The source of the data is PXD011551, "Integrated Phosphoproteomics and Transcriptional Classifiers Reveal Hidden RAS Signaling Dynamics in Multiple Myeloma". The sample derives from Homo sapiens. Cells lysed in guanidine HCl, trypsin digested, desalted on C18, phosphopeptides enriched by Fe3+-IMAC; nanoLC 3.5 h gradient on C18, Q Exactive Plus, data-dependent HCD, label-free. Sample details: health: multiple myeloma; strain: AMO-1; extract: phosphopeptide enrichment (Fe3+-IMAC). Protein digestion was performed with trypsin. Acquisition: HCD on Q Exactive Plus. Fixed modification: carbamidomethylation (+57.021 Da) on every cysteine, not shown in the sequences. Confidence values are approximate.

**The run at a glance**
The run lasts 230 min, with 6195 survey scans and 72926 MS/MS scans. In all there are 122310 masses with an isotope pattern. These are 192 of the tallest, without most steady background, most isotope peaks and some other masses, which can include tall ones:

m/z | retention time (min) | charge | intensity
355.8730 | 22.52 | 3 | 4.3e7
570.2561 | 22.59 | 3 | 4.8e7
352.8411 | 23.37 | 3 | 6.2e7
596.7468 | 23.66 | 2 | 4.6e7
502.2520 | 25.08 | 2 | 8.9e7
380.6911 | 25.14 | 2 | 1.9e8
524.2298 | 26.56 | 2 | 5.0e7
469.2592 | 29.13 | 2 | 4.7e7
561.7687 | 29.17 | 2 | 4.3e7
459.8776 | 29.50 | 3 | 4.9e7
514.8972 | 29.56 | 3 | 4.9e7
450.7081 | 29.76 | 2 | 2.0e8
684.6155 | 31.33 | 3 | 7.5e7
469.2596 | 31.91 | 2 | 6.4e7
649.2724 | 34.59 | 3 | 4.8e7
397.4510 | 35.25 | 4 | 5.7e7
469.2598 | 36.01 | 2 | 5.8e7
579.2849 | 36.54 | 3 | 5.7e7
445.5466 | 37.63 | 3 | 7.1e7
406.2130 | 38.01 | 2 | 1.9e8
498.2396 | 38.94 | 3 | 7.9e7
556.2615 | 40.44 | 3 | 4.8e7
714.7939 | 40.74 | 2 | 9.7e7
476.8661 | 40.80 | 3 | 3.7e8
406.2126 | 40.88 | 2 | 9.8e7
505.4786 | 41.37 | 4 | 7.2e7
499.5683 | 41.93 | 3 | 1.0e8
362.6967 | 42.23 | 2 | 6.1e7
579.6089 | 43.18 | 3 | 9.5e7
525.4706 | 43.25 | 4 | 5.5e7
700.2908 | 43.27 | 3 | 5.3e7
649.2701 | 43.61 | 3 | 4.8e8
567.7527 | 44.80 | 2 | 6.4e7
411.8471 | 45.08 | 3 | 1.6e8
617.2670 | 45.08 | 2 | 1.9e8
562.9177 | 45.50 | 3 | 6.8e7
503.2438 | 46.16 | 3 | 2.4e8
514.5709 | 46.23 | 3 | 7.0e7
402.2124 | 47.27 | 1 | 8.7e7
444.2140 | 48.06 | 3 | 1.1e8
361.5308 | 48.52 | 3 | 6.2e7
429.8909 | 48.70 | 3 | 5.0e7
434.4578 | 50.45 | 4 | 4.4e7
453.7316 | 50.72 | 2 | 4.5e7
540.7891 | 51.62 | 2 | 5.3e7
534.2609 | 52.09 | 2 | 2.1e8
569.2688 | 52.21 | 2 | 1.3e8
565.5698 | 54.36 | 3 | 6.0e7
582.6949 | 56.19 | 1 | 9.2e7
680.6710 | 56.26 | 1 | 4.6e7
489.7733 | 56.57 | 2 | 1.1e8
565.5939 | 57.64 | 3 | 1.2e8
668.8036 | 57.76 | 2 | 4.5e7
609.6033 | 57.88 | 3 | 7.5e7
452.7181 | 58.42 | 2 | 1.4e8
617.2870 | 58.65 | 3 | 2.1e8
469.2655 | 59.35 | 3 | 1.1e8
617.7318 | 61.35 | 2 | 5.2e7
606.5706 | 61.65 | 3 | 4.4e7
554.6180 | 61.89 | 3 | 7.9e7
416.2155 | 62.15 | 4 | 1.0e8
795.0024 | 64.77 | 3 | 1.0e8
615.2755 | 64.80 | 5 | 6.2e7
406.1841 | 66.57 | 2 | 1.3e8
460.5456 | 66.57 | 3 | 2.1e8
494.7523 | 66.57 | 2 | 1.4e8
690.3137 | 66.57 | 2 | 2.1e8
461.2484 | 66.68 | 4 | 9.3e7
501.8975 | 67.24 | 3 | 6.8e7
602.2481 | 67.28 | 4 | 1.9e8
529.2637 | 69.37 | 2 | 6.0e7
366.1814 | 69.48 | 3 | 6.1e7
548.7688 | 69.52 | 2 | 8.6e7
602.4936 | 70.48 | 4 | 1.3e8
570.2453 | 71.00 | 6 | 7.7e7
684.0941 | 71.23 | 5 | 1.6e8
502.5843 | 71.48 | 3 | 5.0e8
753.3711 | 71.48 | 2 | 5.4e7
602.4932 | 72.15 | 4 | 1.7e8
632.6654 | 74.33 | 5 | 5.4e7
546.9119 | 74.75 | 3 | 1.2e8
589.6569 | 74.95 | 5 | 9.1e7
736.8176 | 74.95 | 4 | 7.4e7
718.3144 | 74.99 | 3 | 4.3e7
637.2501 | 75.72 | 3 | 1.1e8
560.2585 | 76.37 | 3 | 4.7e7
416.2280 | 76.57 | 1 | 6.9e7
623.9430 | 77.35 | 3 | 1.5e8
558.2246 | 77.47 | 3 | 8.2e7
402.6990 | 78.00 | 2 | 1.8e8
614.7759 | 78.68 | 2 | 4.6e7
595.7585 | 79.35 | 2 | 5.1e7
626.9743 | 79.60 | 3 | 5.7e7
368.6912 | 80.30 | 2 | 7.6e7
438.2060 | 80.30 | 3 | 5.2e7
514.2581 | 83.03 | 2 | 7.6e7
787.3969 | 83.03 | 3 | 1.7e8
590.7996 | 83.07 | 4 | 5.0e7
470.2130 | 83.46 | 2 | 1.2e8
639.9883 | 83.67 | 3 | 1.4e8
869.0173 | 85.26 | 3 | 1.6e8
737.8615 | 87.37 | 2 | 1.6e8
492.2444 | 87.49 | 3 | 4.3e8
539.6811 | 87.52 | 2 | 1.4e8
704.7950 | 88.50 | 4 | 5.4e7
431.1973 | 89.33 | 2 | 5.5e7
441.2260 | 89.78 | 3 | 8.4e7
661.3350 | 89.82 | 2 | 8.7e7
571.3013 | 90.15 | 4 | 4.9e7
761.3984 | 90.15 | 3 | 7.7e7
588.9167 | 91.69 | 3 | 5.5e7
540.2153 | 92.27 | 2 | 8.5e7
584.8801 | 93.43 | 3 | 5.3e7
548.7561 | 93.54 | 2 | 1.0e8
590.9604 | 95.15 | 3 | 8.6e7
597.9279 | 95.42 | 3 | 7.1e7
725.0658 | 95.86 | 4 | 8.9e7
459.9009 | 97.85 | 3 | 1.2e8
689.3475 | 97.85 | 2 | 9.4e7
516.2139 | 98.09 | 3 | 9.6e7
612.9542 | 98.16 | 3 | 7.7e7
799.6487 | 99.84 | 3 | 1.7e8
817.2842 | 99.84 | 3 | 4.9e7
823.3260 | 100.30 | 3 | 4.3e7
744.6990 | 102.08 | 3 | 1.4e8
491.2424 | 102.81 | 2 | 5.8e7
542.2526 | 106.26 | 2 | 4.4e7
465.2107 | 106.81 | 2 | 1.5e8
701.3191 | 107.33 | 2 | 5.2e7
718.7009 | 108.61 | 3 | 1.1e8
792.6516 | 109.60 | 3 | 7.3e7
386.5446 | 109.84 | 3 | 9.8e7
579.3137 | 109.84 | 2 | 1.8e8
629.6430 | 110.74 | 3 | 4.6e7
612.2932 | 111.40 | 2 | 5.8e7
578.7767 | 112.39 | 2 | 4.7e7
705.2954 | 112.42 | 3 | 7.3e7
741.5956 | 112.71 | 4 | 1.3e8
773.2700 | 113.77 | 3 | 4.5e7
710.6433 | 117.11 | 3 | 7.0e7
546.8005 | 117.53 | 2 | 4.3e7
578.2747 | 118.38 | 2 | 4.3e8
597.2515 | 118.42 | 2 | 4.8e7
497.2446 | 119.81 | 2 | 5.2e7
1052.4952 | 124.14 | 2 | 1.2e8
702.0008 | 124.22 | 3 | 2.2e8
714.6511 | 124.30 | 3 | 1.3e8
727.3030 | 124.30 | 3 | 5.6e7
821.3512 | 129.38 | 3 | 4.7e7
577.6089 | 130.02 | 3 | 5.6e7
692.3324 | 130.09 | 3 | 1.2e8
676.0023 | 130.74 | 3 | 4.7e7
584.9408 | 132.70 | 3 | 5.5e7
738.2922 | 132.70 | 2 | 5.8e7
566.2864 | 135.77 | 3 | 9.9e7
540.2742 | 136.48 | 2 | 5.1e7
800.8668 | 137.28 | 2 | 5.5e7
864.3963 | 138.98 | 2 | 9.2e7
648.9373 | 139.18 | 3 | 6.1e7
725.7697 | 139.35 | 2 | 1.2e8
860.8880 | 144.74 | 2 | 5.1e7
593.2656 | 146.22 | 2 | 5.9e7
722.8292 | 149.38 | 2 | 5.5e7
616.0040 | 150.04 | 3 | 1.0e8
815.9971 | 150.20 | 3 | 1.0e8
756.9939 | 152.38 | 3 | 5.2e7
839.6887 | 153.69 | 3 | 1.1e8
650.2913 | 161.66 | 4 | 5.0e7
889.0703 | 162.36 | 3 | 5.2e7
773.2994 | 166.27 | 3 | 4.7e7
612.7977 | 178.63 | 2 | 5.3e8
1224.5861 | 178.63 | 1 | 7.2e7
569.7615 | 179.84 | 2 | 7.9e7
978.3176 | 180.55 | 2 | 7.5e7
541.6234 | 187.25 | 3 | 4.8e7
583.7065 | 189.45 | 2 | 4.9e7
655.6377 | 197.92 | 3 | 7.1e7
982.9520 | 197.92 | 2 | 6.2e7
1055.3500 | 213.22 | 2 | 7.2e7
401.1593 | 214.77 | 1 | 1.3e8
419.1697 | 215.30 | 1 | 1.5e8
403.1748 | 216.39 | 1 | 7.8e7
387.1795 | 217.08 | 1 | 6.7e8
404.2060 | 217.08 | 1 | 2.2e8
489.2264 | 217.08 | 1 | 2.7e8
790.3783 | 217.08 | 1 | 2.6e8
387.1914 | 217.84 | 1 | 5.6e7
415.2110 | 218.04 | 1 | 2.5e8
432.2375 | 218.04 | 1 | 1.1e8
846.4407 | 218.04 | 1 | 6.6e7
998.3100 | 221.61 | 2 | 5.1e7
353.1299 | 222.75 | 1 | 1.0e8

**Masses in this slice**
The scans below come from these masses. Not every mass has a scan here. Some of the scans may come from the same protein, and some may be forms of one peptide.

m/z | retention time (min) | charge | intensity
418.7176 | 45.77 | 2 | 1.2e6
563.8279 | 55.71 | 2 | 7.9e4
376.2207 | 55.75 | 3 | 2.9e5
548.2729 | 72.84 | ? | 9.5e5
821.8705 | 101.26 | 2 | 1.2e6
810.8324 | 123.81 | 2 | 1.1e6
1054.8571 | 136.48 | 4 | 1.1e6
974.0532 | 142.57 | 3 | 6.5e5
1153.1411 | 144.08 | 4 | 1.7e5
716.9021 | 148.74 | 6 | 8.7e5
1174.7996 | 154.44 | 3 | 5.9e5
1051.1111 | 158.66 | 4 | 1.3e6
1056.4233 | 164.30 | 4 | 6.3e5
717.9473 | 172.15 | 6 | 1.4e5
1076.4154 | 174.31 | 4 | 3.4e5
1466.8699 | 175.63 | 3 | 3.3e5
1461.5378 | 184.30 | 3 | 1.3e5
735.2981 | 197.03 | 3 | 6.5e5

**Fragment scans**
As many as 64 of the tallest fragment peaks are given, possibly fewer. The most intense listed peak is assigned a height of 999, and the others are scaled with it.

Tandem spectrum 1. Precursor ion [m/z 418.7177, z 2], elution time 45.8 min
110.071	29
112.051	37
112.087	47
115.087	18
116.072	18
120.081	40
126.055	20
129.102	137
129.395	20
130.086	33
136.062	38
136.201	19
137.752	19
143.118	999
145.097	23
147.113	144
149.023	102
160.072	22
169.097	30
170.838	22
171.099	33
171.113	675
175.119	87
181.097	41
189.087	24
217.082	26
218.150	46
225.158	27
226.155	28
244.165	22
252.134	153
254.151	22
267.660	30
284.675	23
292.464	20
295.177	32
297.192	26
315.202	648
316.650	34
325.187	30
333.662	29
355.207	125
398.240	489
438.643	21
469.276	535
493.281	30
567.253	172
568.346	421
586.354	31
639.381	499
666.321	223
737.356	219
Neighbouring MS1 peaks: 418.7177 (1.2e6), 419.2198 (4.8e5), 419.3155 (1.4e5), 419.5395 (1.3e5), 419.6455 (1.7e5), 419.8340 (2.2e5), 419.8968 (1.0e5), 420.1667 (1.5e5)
Match: VAVAT(ph)PAK (confident)
Source protein: Nucleolin (NCL, P19338)
Fragment ions: y1-H2O at 129.102 | y1-NH3 at 130.086 | a2 at 143.118 | y1 at 147.113 | PA internal at 169.097 | b2 at 171.113 | y2 at 218.150 | y6-H3PO4++ at 284.675 | y3-H2O at 297.192 | y3 at 315.202 | y6++ at 333.662 | y4-H3PO4 at 398.240 | y5-H3PO4 at 469.276 | y5 at 567.253 | y6-H3PO4 at 568.346 | y7-H3PO4 at 639.381 | y6 at 666.321 | y7 at 737.356

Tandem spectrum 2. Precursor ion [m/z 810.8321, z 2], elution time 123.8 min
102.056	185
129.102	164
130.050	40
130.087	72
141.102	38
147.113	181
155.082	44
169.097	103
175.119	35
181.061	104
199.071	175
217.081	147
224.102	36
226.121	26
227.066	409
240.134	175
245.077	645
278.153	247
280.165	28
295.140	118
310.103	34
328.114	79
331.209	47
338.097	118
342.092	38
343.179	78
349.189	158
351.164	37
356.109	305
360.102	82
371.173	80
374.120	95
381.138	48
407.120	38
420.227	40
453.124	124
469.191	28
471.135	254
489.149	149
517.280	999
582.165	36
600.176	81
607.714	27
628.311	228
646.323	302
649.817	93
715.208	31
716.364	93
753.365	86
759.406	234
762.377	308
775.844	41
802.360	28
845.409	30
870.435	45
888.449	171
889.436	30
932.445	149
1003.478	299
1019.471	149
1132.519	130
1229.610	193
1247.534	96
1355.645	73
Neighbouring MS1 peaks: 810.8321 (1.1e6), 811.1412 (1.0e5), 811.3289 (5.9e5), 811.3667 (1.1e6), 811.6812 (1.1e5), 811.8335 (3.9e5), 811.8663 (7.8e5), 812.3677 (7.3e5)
Match: EDEDEDEIEPAAMK (confident)
Source protein: Nucleolin (NCL, P19338)
Fragment ions: a1 at 102.056 | y1-H2O at 129.102 | y1-NH3 at 130.087 | PA-CO internal at 141.102 | y1 at 147.113 | PA internal at 169.097 | a2 at 217.081 | b2-H2O at 227.066 | PAA internal at 240.134 | b2 at 245.077 | y2 at 278.153 | DED-H2O internal at 342.092 | y3 at 349.189 | b3-H2O at 356.109 | DED internal at 360.102 | PAAM internal at 371.173 | b3 at 374.120 | y4 at 420.227 | b4-H2O at 471.135 | b4 at 489.149 | y5 at 517.280 | b5-H2O at 600.176 | y6-H2O at 628.311 | y6 at 646.323 | b6-H2O at 715.208 | y7 at 759.406 | y8-H2O at 870.435 | y8 at 888.449 | y9 at 1003.478 | y10 at 1132.519 | y11 at 1247.534

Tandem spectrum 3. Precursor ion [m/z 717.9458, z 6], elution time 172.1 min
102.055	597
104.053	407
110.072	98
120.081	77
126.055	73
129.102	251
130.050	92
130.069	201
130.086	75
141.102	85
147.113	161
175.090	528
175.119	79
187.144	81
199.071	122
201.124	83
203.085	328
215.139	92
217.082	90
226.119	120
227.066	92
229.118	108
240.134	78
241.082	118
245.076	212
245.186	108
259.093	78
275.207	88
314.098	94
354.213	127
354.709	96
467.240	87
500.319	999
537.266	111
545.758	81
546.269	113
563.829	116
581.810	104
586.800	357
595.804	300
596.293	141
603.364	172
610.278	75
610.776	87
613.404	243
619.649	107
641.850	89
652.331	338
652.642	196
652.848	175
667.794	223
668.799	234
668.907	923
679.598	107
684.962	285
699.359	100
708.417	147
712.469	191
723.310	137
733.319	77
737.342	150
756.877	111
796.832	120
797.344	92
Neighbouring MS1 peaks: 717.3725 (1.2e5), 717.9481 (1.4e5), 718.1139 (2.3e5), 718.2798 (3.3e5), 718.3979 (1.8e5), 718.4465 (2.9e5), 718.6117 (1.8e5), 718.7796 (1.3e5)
Match: MAPPPKEVEEDS(ph)EDEEMS(ph)EDEEDDS(ph)SGEEVVIPQKK (doubtful); else MAPPPKEVEEDS(ph)EDEEMS(ph)EDEEDDSS(ph)GEEVVIPQKK (doubtful)
The fragments leave the site open.
Source protein: Nucleolin (NCL, P19338), if the peptide is right
Fragment ions, assuming the first: Imm-E at 102.055 | Imm-M at 104.053 | y1-H2O at 129.102 | y1-NH3 at 130.086 | y1 at 147.113 | a2 at 175.090 | b2 at 203.085 | y2 at 275.207 | PQK internal at 354.213 | y4 at 500.319 | b10-H2O++ at 545.758 | y10++ at 563.829 | y5 at 613.404 | y12-H3PO4++ at 641.850 | y13-H3PO4++ at 699.359 | y6 at 712.469 | y14-H3PO4++ at 756.877

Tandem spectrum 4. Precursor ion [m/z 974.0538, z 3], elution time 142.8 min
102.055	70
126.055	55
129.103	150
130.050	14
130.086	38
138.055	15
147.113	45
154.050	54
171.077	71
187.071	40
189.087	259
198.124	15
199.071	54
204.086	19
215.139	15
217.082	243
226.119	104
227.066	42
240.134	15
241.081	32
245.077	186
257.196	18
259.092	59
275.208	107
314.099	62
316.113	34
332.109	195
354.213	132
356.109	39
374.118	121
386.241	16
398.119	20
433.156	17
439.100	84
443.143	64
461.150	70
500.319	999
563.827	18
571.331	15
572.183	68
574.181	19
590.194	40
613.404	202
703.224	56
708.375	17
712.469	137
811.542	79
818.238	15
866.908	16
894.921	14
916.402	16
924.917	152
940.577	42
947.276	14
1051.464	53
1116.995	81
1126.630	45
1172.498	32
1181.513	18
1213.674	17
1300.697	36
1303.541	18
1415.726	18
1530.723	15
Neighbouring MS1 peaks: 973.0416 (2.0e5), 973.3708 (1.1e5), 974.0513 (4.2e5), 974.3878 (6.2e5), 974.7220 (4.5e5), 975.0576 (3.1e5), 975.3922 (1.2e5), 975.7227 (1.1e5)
Match: SEDEEMS(ph)EDEEDDSSGEEVVIPQKK (confident)
Source protein: Nucleolin (NCL, P19338)
Fragment ions: Imm-E at 102.055 | y1-H2O at 129.103 | y1-NH3 at 130.086 | y1 at 147.113 | GE internal at 187.071 | a2 at 189.087 | PQ-CO internal at 198.124 | b2-H2O at 199.071 | b2 at 217.082 | PQ internal at 226.119 | ED-H2O internal at 227.066 | EE-H2O internal at 241.081 | ED internal at 245.077 | y2-H2O at 257.196 | EE internal at 259.092 | y2 at 275.208 | b3-H2O at 314.099 | GEE internal at 316.113 | b3 at 332.109 | PQK internal at 354.213 | EDE-H2O internal at 356.109 | EDE internal at 374.118 | y3-NH3 at 386.241 | a4 at 433.156 | b4-H2O at 443.143 | b4 at 461.150 | y4 at 500.319 | y10++ at 563.827 | b5-H2O at 572.183 | b5 at 590.194 | y5 at 613.404 | b6-H2O at 703.224 | y13++ at 708.375 | y6 at 712.469 | y7 at 811.542 | y16++ at 894.921 | y8 at 940.577 | y19-H3PO4++ at 1051.464 | y20-H3PO4++ at 1116.995 | y10 at 1126.630 | y21-H3PO4++ at 1181.513 | y11 at 1213.674 | y12 at 1300.697 | y23-H3PO4++ at 1303.541 | y13 at 1415.726

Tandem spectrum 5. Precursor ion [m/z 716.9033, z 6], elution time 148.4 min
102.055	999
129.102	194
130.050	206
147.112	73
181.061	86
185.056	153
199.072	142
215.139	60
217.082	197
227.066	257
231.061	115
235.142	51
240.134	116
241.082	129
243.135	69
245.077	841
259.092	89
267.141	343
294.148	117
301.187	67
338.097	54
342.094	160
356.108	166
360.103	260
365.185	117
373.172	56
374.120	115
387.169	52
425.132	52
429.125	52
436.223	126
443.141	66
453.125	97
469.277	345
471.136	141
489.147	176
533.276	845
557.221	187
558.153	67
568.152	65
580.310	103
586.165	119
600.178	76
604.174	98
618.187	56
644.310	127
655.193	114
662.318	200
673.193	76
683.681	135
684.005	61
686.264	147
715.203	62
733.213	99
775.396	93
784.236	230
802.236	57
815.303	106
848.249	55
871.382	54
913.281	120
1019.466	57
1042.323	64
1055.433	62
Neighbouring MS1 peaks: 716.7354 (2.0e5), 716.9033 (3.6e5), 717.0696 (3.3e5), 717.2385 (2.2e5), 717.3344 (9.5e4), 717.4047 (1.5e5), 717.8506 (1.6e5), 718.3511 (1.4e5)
Match: KEDS(ph)DEEEDDDS(ph)EEDEEDDEDEDEDEDEIEPAAM(ox)K isolated at M+1 (fairly confident)
Source protein: Nucleolin (NCL, P19338)
Fragment ions: Imm-E at 102.055 | y1-H2O at 129.102 | y1 at 147.112 | y5-CH4SO++ at 235.142 | b2-H2O at 240.134 | y5++ at 267.141 | y2 at 294.148 | y3-CH4SO at 301.187 | EDD-H2O internal at 342.094 | DEE-H2O internal at 356.108 | EDD internal at 360.103 | y3 at 365.185 | b3 at 373.172 | DEE internal at 374.120 | PAAM(ox) internal at 387.169 | y4 at 436.223 | y5-CH4SO at 469.277 | EEDD internal at 489.147 | y5 at 533.276 | b5-H3PO4 at 557.221 | y6-H2O at 644.310 | b5 at 655.193 | y6 at 662.318 | b6-H3PO4 at 686.264 | y7 at 775.396 | b6 at 784.236 | b7-H3PO4 at 815.303 | b7 at 913.281 | y9 at 1019.466 | b8 at 1042.323

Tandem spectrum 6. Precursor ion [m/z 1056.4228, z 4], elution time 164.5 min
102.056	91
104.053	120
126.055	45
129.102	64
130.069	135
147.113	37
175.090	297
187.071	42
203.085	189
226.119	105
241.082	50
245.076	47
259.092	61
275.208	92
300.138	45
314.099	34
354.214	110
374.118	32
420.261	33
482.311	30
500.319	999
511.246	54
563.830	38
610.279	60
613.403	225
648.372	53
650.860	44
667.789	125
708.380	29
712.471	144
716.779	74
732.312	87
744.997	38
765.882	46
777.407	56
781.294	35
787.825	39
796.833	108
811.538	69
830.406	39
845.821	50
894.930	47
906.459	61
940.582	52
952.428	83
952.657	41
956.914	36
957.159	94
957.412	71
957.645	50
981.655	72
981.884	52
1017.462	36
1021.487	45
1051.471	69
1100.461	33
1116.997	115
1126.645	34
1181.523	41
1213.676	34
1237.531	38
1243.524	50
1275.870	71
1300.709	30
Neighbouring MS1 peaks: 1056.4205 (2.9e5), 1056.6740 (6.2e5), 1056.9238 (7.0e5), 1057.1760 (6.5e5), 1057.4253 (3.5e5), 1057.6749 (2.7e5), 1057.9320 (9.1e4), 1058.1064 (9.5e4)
Against scan 4, the neutral mass is about 1302.52 Da heavier. The peaks in common include that scan's y6, y7, y8, y10, y10++, y11, y12 and y16++.
Match: MAPPPKEVEEDS(ph)EDEEMS(ph)EDEEDDSSGEEVVIPQKK (confident)
Source protein: Nucleolin (NCL, P19338)
Fragment ions: Imm-E at 102.056 | Imm-M at 104.053 | y1-H2O at 129.102 | y1 at 147.113 | a2 at 175.090 | GE internal at 187.071 | b2 at 203.085 | PQ internal at 226.119 | EE-H2O internal at 241.082 | ED internal at 245.076 | EE internal at 259.092 | y2 at 275.208 | b3 at 300.138 | PQK internal at 354.214 | EED internal at 374.118 | PPPK internal at 420.261 | y4-H2O at 482.311 | y4 at 500.319 | y10++ at 563.830 | y5 at 613.403 | PPPKEV internal at 648.372 | y12++ at 650.860 | y6 at 712.471 | y14++ at 765.882 | y7 at 811.538 | y15++ at 830.406 | y16++ at 894.930 | y8 at 940.582 | y19-H3PO4++ at 1051.471 | y19++ at 1100.461 | y20-H3PO4++ at 1116.997 | y10 at 1126.645 | y21-H3PO4++ at 1181.523 | y11 at 1213.676 | y12 at 1300.709

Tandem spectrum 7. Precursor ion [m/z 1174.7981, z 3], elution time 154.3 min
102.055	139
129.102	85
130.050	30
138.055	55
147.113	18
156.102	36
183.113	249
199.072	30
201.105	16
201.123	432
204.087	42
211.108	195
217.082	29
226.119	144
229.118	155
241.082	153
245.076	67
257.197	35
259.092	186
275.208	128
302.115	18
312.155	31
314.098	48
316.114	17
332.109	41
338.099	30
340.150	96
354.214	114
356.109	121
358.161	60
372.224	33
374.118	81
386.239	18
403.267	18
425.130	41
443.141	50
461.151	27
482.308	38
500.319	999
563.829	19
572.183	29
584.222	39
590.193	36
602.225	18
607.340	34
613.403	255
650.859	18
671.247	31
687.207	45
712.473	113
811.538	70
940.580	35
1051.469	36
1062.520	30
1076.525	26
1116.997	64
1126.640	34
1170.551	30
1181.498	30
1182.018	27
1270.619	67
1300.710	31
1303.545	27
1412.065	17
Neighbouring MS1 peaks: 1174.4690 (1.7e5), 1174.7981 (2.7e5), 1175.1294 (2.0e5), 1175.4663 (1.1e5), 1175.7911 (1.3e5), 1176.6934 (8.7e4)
Match: EVEEDSEDEEMS(ph)EDEEDDSSGEEVVIPQKK isolated at M+1 (confident)
Source protein: Nucleolin (NCL, P19338)
Fragment ions: a1 at 102.055 | y1-H2O at 129.102 | y1 at 147.113 | SE-H2O internal at 199.072 | a2 at 201.123 | b2-H2O at 211.108 | SE internal at 217.082 | PQ internal at 226.119 | b2 at 229.118 | EE-H2O internal at 241.082 | ED internal at 245.076 | y2-H2O at 257.197 | EE internal at 259.092 | y2 at 275.208 | EDS-H2O internal at 314.098 | GEE internal at 316.114 | EDS internal at 332.109 | b3-H2O at 340.150 | PQK internal at 354.214 | EED-H2O internal at 356.109 | b3 at 358.161 | EED internal at 374.118 | y3-NH3 at 386.239 | y3 at 403.267 | EEDS internal at 461.151 | y4-H2O at 482.308 | y4 at 500.319 | y10++ at 563.829 | b5-H2O at 584.222 | b5 at 602.225 | y11++ at 607.340 | y5 at 613.403 | y12++ at 650.859 | b6-H2O at 671.247 | y6 at 712.473 | y7 at 811.538 | y8 at 940.580 | y19-H3PO4++ at 1051.469 | y20-H3PO4++ at 1116.997 | y10 at 1126.640 | y12 at 1300.710 | y23-H3PO4++ at 1303.545

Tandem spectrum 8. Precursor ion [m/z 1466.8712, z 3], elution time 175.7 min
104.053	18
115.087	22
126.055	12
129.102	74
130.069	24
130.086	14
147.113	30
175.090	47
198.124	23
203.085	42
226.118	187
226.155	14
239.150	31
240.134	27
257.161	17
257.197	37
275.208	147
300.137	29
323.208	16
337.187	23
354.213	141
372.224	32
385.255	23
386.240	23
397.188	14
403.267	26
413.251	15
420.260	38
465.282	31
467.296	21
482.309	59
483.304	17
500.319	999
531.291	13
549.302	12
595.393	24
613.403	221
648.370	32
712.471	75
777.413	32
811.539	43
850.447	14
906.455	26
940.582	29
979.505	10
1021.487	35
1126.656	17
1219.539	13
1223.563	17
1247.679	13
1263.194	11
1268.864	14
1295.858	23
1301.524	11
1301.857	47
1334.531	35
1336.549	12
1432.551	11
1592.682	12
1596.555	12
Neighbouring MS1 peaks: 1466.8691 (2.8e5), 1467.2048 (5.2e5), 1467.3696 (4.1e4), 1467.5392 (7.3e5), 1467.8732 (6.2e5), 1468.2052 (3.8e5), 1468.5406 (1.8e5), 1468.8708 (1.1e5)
Relative to scan 6, the neutral mass is about 175.93 Da heavier. Shared peaks include scan 6's y1, y2, y4, y5, y6, y7, y8 and y10.
Match: MAPPPKEVEEDS(ph)EDEEM(ox)S(ph)EDEEDDS(ph)S(ph)GEEVVIPQKK (leaning)
Source protein: Nucleolin (NCL, P19338), if the peptide is right
Fragment ions: Imm-M at 104.053 | y1-H2O at 129.102 | y1-NH3 at 130.086 | y1 at 147.113 | a2 at 175.090 | PQ-CO internal at 198.124 | b2 at 203.085 | PQ internal at 226.118 | PK internal at 226.155 | QK internal at 257.161 | y2-H2O at 257.197 | y2 at 275.208 | b3 at 300.137 | PPK internal at 323.208 | PQK internal at 354.213 | y3-H2O at 385.255 | y3-NH3 at 386.240 | b4 at 397.188 | y3 at 403.267 | PPPK internal at 420.260 | IPQK internal at 467.296 | y4-H2O at 482.309 | y4 at 500.319 | PPPKE internal at 549.302 | y5 at 613.403 | PPPKEV internal at 648.370 | y6 at 712.471 | y7 at 811.539 | b8 at 850.447 | y8 at 940.582 | y10 at 1126.656 | b11 at 1223.563

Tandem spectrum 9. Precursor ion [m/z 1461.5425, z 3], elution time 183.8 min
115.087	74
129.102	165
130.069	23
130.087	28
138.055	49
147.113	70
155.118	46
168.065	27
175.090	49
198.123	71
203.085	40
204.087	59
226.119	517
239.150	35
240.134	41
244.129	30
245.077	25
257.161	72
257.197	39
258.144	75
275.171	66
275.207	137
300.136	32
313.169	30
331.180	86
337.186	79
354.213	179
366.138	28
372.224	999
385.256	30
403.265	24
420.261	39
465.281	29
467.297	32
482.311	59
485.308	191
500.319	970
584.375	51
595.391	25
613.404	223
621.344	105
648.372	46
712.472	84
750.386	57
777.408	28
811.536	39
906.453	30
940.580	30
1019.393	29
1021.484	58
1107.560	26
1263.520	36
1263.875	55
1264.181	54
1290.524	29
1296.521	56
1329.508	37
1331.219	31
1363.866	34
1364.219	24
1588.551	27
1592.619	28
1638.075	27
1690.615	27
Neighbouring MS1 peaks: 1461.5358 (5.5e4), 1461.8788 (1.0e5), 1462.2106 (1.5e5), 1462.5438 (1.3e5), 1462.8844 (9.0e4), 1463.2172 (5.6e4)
Relative to scan 6, this peptide measures about 159.94 Da heavier. The peaks in common include scan 6's b3, y1, y2, y4, y5, y6, y7 and y8.
Match: MAPPPKEVEEDS(ph)EDEEMS(ph)EDEEDDS(ph)S(ph)GEEVVIPQKK (tentative)
Source protein: Nucleolin (NCL, P19338), if the peptide is right
Fragment ions: y1-H2O at 129.102 | y1-NH3 at 130.087 | y1 at 147.113 | a2 at 175.090 | b2 at 203.085 | y2-H2O at 257.197 | y2 at 275.207 | b3 at 300.136 | PQK internal at 354.213 | y3-H2O at 385.256 | y3 at 403.265 | PPPK internal at 420.261 | IPQK internal at 467.297 | y4-H2O at 482.311 | y4 at 500.319 | y5 at 613.404 | PPPKEV internal at 648.372 | y6 at 712.472 | y7 at 811.536 | y8 at 940.580

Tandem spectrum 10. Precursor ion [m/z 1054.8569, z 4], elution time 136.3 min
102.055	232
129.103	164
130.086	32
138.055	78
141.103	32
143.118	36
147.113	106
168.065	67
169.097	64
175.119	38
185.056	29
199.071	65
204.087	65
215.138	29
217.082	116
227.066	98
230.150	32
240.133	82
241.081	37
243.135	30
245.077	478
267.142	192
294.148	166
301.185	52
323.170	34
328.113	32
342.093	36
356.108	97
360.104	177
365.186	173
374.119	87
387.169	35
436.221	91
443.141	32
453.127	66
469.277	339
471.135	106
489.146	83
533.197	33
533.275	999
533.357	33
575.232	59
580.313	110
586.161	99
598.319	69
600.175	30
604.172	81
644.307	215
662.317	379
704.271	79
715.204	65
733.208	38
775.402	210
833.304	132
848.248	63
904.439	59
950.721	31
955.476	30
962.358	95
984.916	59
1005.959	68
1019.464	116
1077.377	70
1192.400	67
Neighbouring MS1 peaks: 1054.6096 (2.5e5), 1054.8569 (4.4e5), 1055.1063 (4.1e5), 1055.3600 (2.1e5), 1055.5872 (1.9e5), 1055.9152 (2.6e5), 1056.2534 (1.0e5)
Match: KEDSDEEEDDDS(ph)EEDEEDDEDEDEDEDEIEPAAM(ox)K isolated at M+1 (fairly confident)
Source protein: Nucleolin (NCL, P19338)
Fragment ions: Imm-E at 102.055 | y1-H2O at 129.103 | y1-NH3 at 130.086 | PA-CO internal at 141.103 | y1 at 147.113 | PA internal at 169.097 | EI-CO internal at 215.138 | ED-CO internal at 217.082 | ED-H2O internal at 227.066 | a2 at 230.150 | b2-H2O at 240.133 | EI internal at 243.135 | ED internal at 245.077 | y5++ at 267.142 | y2 at 294.148 | y3-CH4SO at 301.185 | EDD-H2O internal at 342.093 | DEE-H2O internal at 356.108 | EDD internal at 360.104 | y3 at 365.186 | DEE internal at 374.119 | PAAM(ox) internal at 387.169 | y4 at 436.221 | y5-CH4SO at 469.277 | EEDD internal at 489.146 | y5 at 533.275 | b5 at 575.232 | y6-CH4SO at 598.319 | y6-H2O at 644.307 | y6 at 662.317 | b6 at 704.271 | y7 at 775.402 | b7 at 833.304 | y8 at 904.439 | y9-CH4SO at 955.476 | b8 at 962.358 | y9 at 1019.464 | b9 at 1077.377 | b10 at 1192.400

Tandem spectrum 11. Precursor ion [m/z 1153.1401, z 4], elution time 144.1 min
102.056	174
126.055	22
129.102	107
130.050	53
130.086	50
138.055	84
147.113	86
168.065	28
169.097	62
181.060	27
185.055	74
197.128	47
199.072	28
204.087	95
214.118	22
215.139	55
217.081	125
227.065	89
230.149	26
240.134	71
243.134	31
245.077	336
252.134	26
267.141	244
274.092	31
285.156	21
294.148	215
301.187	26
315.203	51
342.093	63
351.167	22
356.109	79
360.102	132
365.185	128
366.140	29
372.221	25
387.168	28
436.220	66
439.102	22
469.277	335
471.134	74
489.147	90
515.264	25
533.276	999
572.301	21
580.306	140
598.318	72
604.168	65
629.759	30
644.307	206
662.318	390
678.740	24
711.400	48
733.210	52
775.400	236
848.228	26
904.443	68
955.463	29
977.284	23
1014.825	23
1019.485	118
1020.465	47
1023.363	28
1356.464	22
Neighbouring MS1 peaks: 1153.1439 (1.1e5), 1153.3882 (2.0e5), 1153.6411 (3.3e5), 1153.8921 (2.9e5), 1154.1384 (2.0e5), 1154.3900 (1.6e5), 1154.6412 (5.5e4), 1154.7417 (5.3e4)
Match: N(deam)AKKEDS(ph)DEEEDDDS(ph)EEDEEDDEDEDEDEDEIEPAAM(ox)K (fairly confident)
Source protein: Nucleolin (NCL, P19338)
Fragment ions: Imm-E at 102.056 | y1-H2O at 129.102 | y1-NH3 at 130.086 | y1 at 147.113 | PA internal at 169.097 | EI-CO internal at 215.139 | ED-CO internal at 217.081 | ED-H2O internal at 227.065 | y2-CH4SO at 230.149 | PAA internal at 240.134 | EI internal at 243.134 | ED internal at 245.077 | y5++ at 267.141 | y2 at 294.148 | y3-CH4SO at 301.187 | EDD-H2O internal at 342.093 | EDD internal at 360.102 | y3 at 365.185 | y4-CH4SO at 372.221 | PAAM(ox) internal at 387.168 | y4 at 436.220 | y5-CH4SO at 469.277 | EEDD internal at 489.147 | y5 at 533.276 | b5 at 572.301 | y6-CH4SO at 598.318 | b11-H3PO4++ at 629.759 | y6-H2O at 644.307 | y6 at 662.318 | b11++ at 678.740 | y7-CH4SO at 711.400 | y7 at 775.400 | y8 at 904.443 | b17-H3PO4++ at 1014.825 | y9 at 1019.485 | b11 at 1356.464

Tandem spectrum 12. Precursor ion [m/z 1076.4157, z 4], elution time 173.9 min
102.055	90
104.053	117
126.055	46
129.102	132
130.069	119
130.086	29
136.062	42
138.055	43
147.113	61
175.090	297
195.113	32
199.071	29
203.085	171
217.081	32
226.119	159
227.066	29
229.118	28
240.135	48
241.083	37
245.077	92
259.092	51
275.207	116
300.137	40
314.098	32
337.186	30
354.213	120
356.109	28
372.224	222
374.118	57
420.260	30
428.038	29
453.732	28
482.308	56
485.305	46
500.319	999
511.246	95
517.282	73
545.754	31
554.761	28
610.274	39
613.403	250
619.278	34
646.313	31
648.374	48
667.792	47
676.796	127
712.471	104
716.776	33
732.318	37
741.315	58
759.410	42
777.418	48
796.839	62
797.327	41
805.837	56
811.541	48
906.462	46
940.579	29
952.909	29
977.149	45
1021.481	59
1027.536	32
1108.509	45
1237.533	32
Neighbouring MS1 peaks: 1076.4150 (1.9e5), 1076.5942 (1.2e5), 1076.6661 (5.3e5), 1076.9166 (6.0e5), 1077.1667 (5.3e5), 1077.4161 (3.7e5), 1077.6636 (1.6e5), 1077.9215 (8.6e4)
Match: MAPPPKEVEEDS(ph)EDEEMS(ph)EDEEDDSS(ph)GEEVVIPQKK (doubtful); else MAPPPKEVEEDS(ph)EDEEMSEDEEDDS(ph)S(ph)GEEVVIPQKK (doubtful); else MAPPPKEVEEDS(ph)EDEEMS(ph)EDEEDDS(ph)SGEEVVIPQKK (doubtful); else MAPPPKEVEEDSEDEEMS(ph)EDEEDDS(ph)S(ph)GEEVVIPQKK (doubtful)
The fragments leave the site open.
Source protein: Nucleolin (NCL, P19338), if the peptide is right
Fragment ions, assuming the first: Imm-E at 102.055 | Imm-M at 104.053 | y1-H2O at 129.102 | y1-NH3 at 130.086 | y1 at 147.113 | a2 at 175.090 | PP internal at 195.113 | b2 at 203.085 | ED-CO internal at 217.081 | PQ internal at 226.119 | ED-H2O internal at 227.066 | EV internal at 229.118 | EE-H2O internal at 241.083 | ED internal at 245.077 | EE internal at 259.092 | y2 at 275.207 | b3 at 300.137 | PQK internal at 354.213 | EED-H2O internal at 356.109 | EED internal at 374.118 | PPPK internal at 420.260 | y4-H2O at 482.308 | y4 at 500.319 | y5 at 613.403 | PPPKEV internal at 648.374 | y6 at 712.471 | y7 at 811.541 | y8 at 940.579

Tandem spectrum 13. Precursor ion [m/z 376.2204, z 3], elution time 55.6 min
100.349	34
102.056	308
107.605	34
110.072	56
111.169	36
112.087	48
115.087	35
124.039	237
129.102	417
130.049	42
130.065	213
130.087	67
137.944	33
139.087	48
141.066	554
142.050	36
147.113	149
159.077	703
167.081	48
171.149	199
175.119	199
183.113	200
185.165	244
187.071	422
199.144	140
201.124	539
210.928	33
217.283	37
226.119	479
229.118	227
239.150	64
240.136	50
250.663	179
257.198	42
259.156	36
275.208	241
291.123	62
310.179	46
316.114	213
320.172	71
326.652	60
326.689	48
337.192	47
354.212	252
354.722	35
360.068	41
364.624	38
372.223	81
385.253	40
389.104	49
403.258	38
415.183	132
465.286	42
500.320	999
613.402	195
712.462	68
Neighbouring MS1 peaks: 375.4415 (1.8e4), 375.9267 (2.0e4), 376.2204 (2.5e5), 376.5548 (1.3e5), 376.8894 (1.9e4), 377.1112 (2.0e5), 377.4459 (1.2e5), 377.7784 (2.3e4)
Compared with scan 4, the neutral mass is about 1793.50 Da lighter. The peaks in common include that scan's y1, y2, y4, y5 and y6.
Match: GEEVVIPQKK (confident)
Source protein: Nucleolin (NCL, P19338)
Fragment ions: Imm-E at 102.056 | y1-H2O at 129.102 | y1-NH3 at 130.087 | y1 at 147.113 | a2 at 159.077 | b2 at 187.071 | y4++ at 250.663 | y2-H2O at 257.198 | y2 at 275.208 | b3 at 316.114 | PQK internal at 354.212 | y3-H2O at 385.253 | b4 at 415.183 | y4 at 500.320 | y5 at 613.402 | y6 at 712.462

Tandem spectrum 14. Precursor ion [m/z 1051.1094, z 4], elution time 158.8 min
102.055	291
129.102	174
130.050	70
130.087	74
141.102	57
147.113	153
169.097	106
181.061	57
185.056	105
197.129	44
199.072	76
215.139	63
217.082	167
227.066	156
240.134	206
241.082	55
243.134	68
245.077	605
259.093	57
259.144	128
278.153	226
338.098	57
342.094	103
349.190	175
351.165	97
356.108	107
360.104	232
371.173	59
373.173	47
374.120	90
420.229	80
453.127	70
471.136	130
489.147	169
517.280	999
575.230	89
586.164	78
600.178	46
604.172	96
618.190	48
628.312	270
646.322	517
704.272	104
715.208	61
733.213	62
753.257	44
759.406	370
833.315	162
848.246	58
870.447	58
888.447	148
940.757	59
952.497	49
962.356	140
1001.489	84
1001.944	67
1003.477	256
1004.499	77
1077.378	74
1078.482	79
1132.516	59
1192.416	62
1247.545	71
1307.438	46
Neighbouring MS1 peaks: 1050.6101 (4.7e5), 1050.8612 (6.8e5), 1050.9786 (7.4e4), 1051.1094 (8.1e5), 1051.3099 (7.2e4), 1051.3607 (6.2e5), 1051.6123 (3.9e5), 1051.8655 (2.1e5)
Match: KEDSDEEEDDDS(ph)EEDEEDDEDEDEDEDEIEPAAMK isolated at M+2 (confident)
Source protein: Nucleolin (NCL, P19338)
Fragment ions: Imm-E at 102.055 | y1-H2O at 129.102 | y1-NH3 at 130.087 | PA-CO internal at 141.102 | y1 at 147.113 | PA internal at 169.097 | EI-CO internal at 215.139 | ED-CO internal at 217.082 | ED-H2O internal at 227.066 | b2-H2O at 240.134 | EE-H2O internal at 241.082 | EI internal at 243.134 | ED internal at 245.077 | EE internal at 259.093 | y5++ at 259.144 | y2 at 278.153 | EDD-H2O internal at 342.094 | y3 at 349.190 | DEE-H2O internal at 356.108 | EDD internal at 360.104 | PAAM internal at 371.173 | b3 at 373.173 | DEE internal at 374.120 | y4 at 420.229 | EEDD internal at 489.147 | y5 at 517.280 | b5 at 575.230 | y6-H2O at 628.312 | y6 at 646.322 | b6 at 704.272 | b13-H3PO4++ at 753.257 | y7 at 759.406 | b7 at 833.315 | y8 at 888.447 | b8 at 962.356 | y9 at 1003.477 | b9 at 1077.378 | y10 at 1132.516 | b10 at 1192.416 | y11 at 1247.545 | b11 at 1307.438

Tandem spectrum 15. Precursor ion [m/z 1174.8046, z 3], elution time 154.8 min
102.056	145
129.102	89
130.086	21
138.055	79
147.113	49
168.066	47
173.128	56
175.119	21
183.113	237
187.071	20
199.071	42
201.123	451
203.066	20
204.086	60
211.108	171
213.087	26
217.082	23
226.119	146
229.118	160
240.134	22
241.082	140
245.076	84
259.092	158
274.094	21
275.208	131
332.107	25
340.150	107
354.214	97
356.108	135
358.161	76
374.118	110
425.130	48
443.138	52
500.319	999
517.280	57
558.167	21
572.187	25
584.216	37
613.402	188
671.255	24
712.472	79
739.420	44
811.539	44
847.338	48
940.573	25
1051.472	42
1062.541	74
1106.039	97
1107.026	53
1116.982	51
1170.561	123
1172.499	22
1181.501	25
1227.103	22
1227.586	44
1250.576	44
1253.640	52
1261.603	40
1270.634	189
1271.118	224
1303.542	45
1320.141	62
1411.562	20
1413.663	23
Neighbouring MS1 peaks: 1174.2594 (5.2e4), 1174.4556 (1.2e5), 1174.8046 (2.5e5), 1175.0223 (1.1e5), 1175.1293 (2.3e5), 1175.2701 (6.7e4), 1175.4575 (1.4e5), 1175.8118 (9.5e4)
Match: EVEEDSEDEEMSEDEEDDS(ph)SGEEVVIPQKK isolated at M+1 (doubtful); else EVEEDSEDEEMSEDEEDDSS(ph)GEEVVIPQKK isolated at M+1 (doubtful); else EVEEDSEDEEMS(ph)EDEEDDSSGEEVVIPQKK isolated at M+1 (doubtful)
The fragments leave the site open.
Source protein: Nucleolin (NCL, P19338)
Fragment ions, assuming the first: a1 at 102.056 | y1-H2O at 129.102 | y1-NH3 at 130.086 | y1 at 147.113 | GE internal at 187.071 | SE-H2O internal at 199.071 | a2 at 201.123 | DS internal at 203.066 | b2-H2O at 211.108 | SE internal at 217.082 | PQ internal at 226.119 | b2 at 229.118 | EE-H2O internal at 241.082 | ED internal at 245.076 | EE internal at 259.092 | y2 at 275.208 | EDS internal at 332.107 | b3-H2O at 340.150 | PQK internal at 354.214 | EED-H2O internal at 356.108 | b3 at 358.161 | EED internal at 374.118 | y4 at 500.319 | b5-H2O at 584.216 | y5 at 613.402 | b6-H2O at 671.255 | y6 at 712.472 | y7 at 811.539 | y19-H3PO4++ at 1051.472 | y23-H3PO4++ at 1303.542

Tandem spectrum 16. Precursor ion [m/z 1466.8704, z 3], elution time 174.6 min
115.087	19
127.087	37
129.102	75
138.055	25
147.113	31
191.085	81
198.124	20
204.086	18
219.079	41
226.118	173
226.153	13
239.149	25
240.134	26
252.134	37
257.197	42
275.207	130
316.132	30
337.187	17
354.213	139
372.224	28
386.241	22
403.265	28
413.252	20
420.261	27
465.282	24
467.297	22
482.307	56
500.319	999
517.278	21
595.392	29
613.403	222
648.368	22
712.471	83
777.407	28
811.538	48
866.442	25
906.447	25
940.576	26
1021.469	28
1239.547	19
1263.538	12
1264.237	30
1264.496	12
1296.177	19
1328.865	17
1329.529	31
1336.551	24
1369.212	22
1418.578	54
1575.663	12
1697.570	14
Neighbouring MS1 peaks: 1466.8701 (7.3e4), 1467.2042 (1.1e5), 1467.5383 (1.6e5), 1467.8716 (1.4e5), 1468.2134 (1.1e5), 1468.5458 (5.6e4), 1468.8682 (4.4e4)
Relative to scan 6, this peptide measures about 175.93 Da heavier. Shared peaks include scan 6's y1, y2, y4, y5, y6, y7 and y8.
Match: M(ox)APPPKEVEEDS(ph)EDEEMS(ph)EDEEDDS(ph)S(ph)GEEVVIPQKK (leaning)
Source protein: Nucleolin (NCL, P19338), if the peptide is right
Fragment ions: y1-H2O at 129.102 | y1 at 147.113 | a2 at 191.085 | PQ-CO internal at 198.124 | b2 at 219.079 | PQ internal at 226.118 | PK internal at 226.153 | b3-CH4SO at 252.134 | y2-H2O at 257.197 | y2 at 275.207 | b3 at 316.132 | PQK internal at 354.213 | y3-NH3 at 386.241 | y3 at 403.265 | PPPK internal at 420.261 | IPQK internal at 467.297 | y4-H2O at 482.307 | y4 at 500.319 | y5 at 613.403 | PPPKEV internal at 648.368 | y6 at 712.471 | y7 at 811.538 | b8 at 866.442 | y8 at 940.576 | b11 at 1239.547 | y13 at 1575.663

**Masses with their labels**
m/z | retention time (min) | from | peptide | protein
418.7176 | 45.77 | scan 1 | VAVAT(ph)PAK | NCL
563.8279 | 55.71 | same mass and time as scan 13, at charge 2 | GEEVVIPQKK | NCL
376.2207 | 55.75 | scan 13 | GEEVVIPQKK | NCL
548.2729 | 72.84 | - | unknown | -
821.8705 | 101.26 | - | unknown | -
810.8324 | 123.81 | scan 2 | EDEDEDEIEPAAMK | NCL
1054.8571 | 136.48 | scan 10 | KEDSDEEEDDDS(ph)EEDEEDDEDEDEDEDEIEPAAM(ox)K isolated at M+1 | NCL
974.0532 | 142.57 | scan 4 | SEDEEMS(ph)EDEEDDSSGEEVVIPQKK | NCL
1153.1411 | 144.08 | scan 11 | N(deam)AKKEDS(ph)DEEEDDDS(ph)EEDEEDDEDEDEDEDEIEPAAM(ox)K | NCL
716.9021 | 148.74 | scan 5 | KEDS(ph)DEEEDDDS(ph)EEDEEDDEDEDEDEDEIEPAAM(ox)K isolated at M+1 | NCL
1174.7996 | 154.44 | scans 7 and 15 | EVEEDSEDEEMS(ph)EDEEDDSSGEEVVIPQKK isolated at M+1 | NCL
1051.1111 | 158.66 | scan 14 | KEDSDEEEDDDS(ph)EEDEEDDEDEDEDEDEIEPAAMK isolated at M+2 | NCL
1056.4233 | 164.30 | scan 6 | MAPPPKEVEEDS(ph)EDEEMS(ph)EDEEDDSSGEEVVIPQKK | NCL
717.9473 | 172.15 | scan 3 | MAPPPKEVEEDS(ph)EDEEMS(ph)EDEEDDS(ph)SGEEVVIPQKK (only a guess) | NCL, if the peptide is right
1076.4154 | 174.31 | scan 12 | MAPPPKEVEEDS(ph)EDEEMS(ph)EDEEDDSS(ph)GEEVVIPQKK (only a guess) | NCL, if the peptide is right
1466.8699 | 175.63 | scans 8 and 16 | M(ox)APPPKEVEEDS(ph)EDEEMS(ph)EDEEDDS(ph)S(ph)GEEVVIPQKK (uncertain) | NCL, if the peptide is right
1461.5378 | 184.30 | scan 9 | MAPPPKEVEEDS(ph)EDEEMS(ph)EDEEDDS(ph)S(ph)GEEVVIPQKK (uncertain) | NCL, if the peptide is right
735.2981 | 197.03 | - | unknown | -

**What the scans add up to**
- Scans 1, 2, 4, 5, 6, 7, 10, 11, 13, 14 and 15: 8 peptides of Nucleolin (NCL, P19338). These scans cover residues 17-52, 72-79 and 139-176 of its 710 residues. Scans 3, 8, 9, 12 and 16 may belong here too.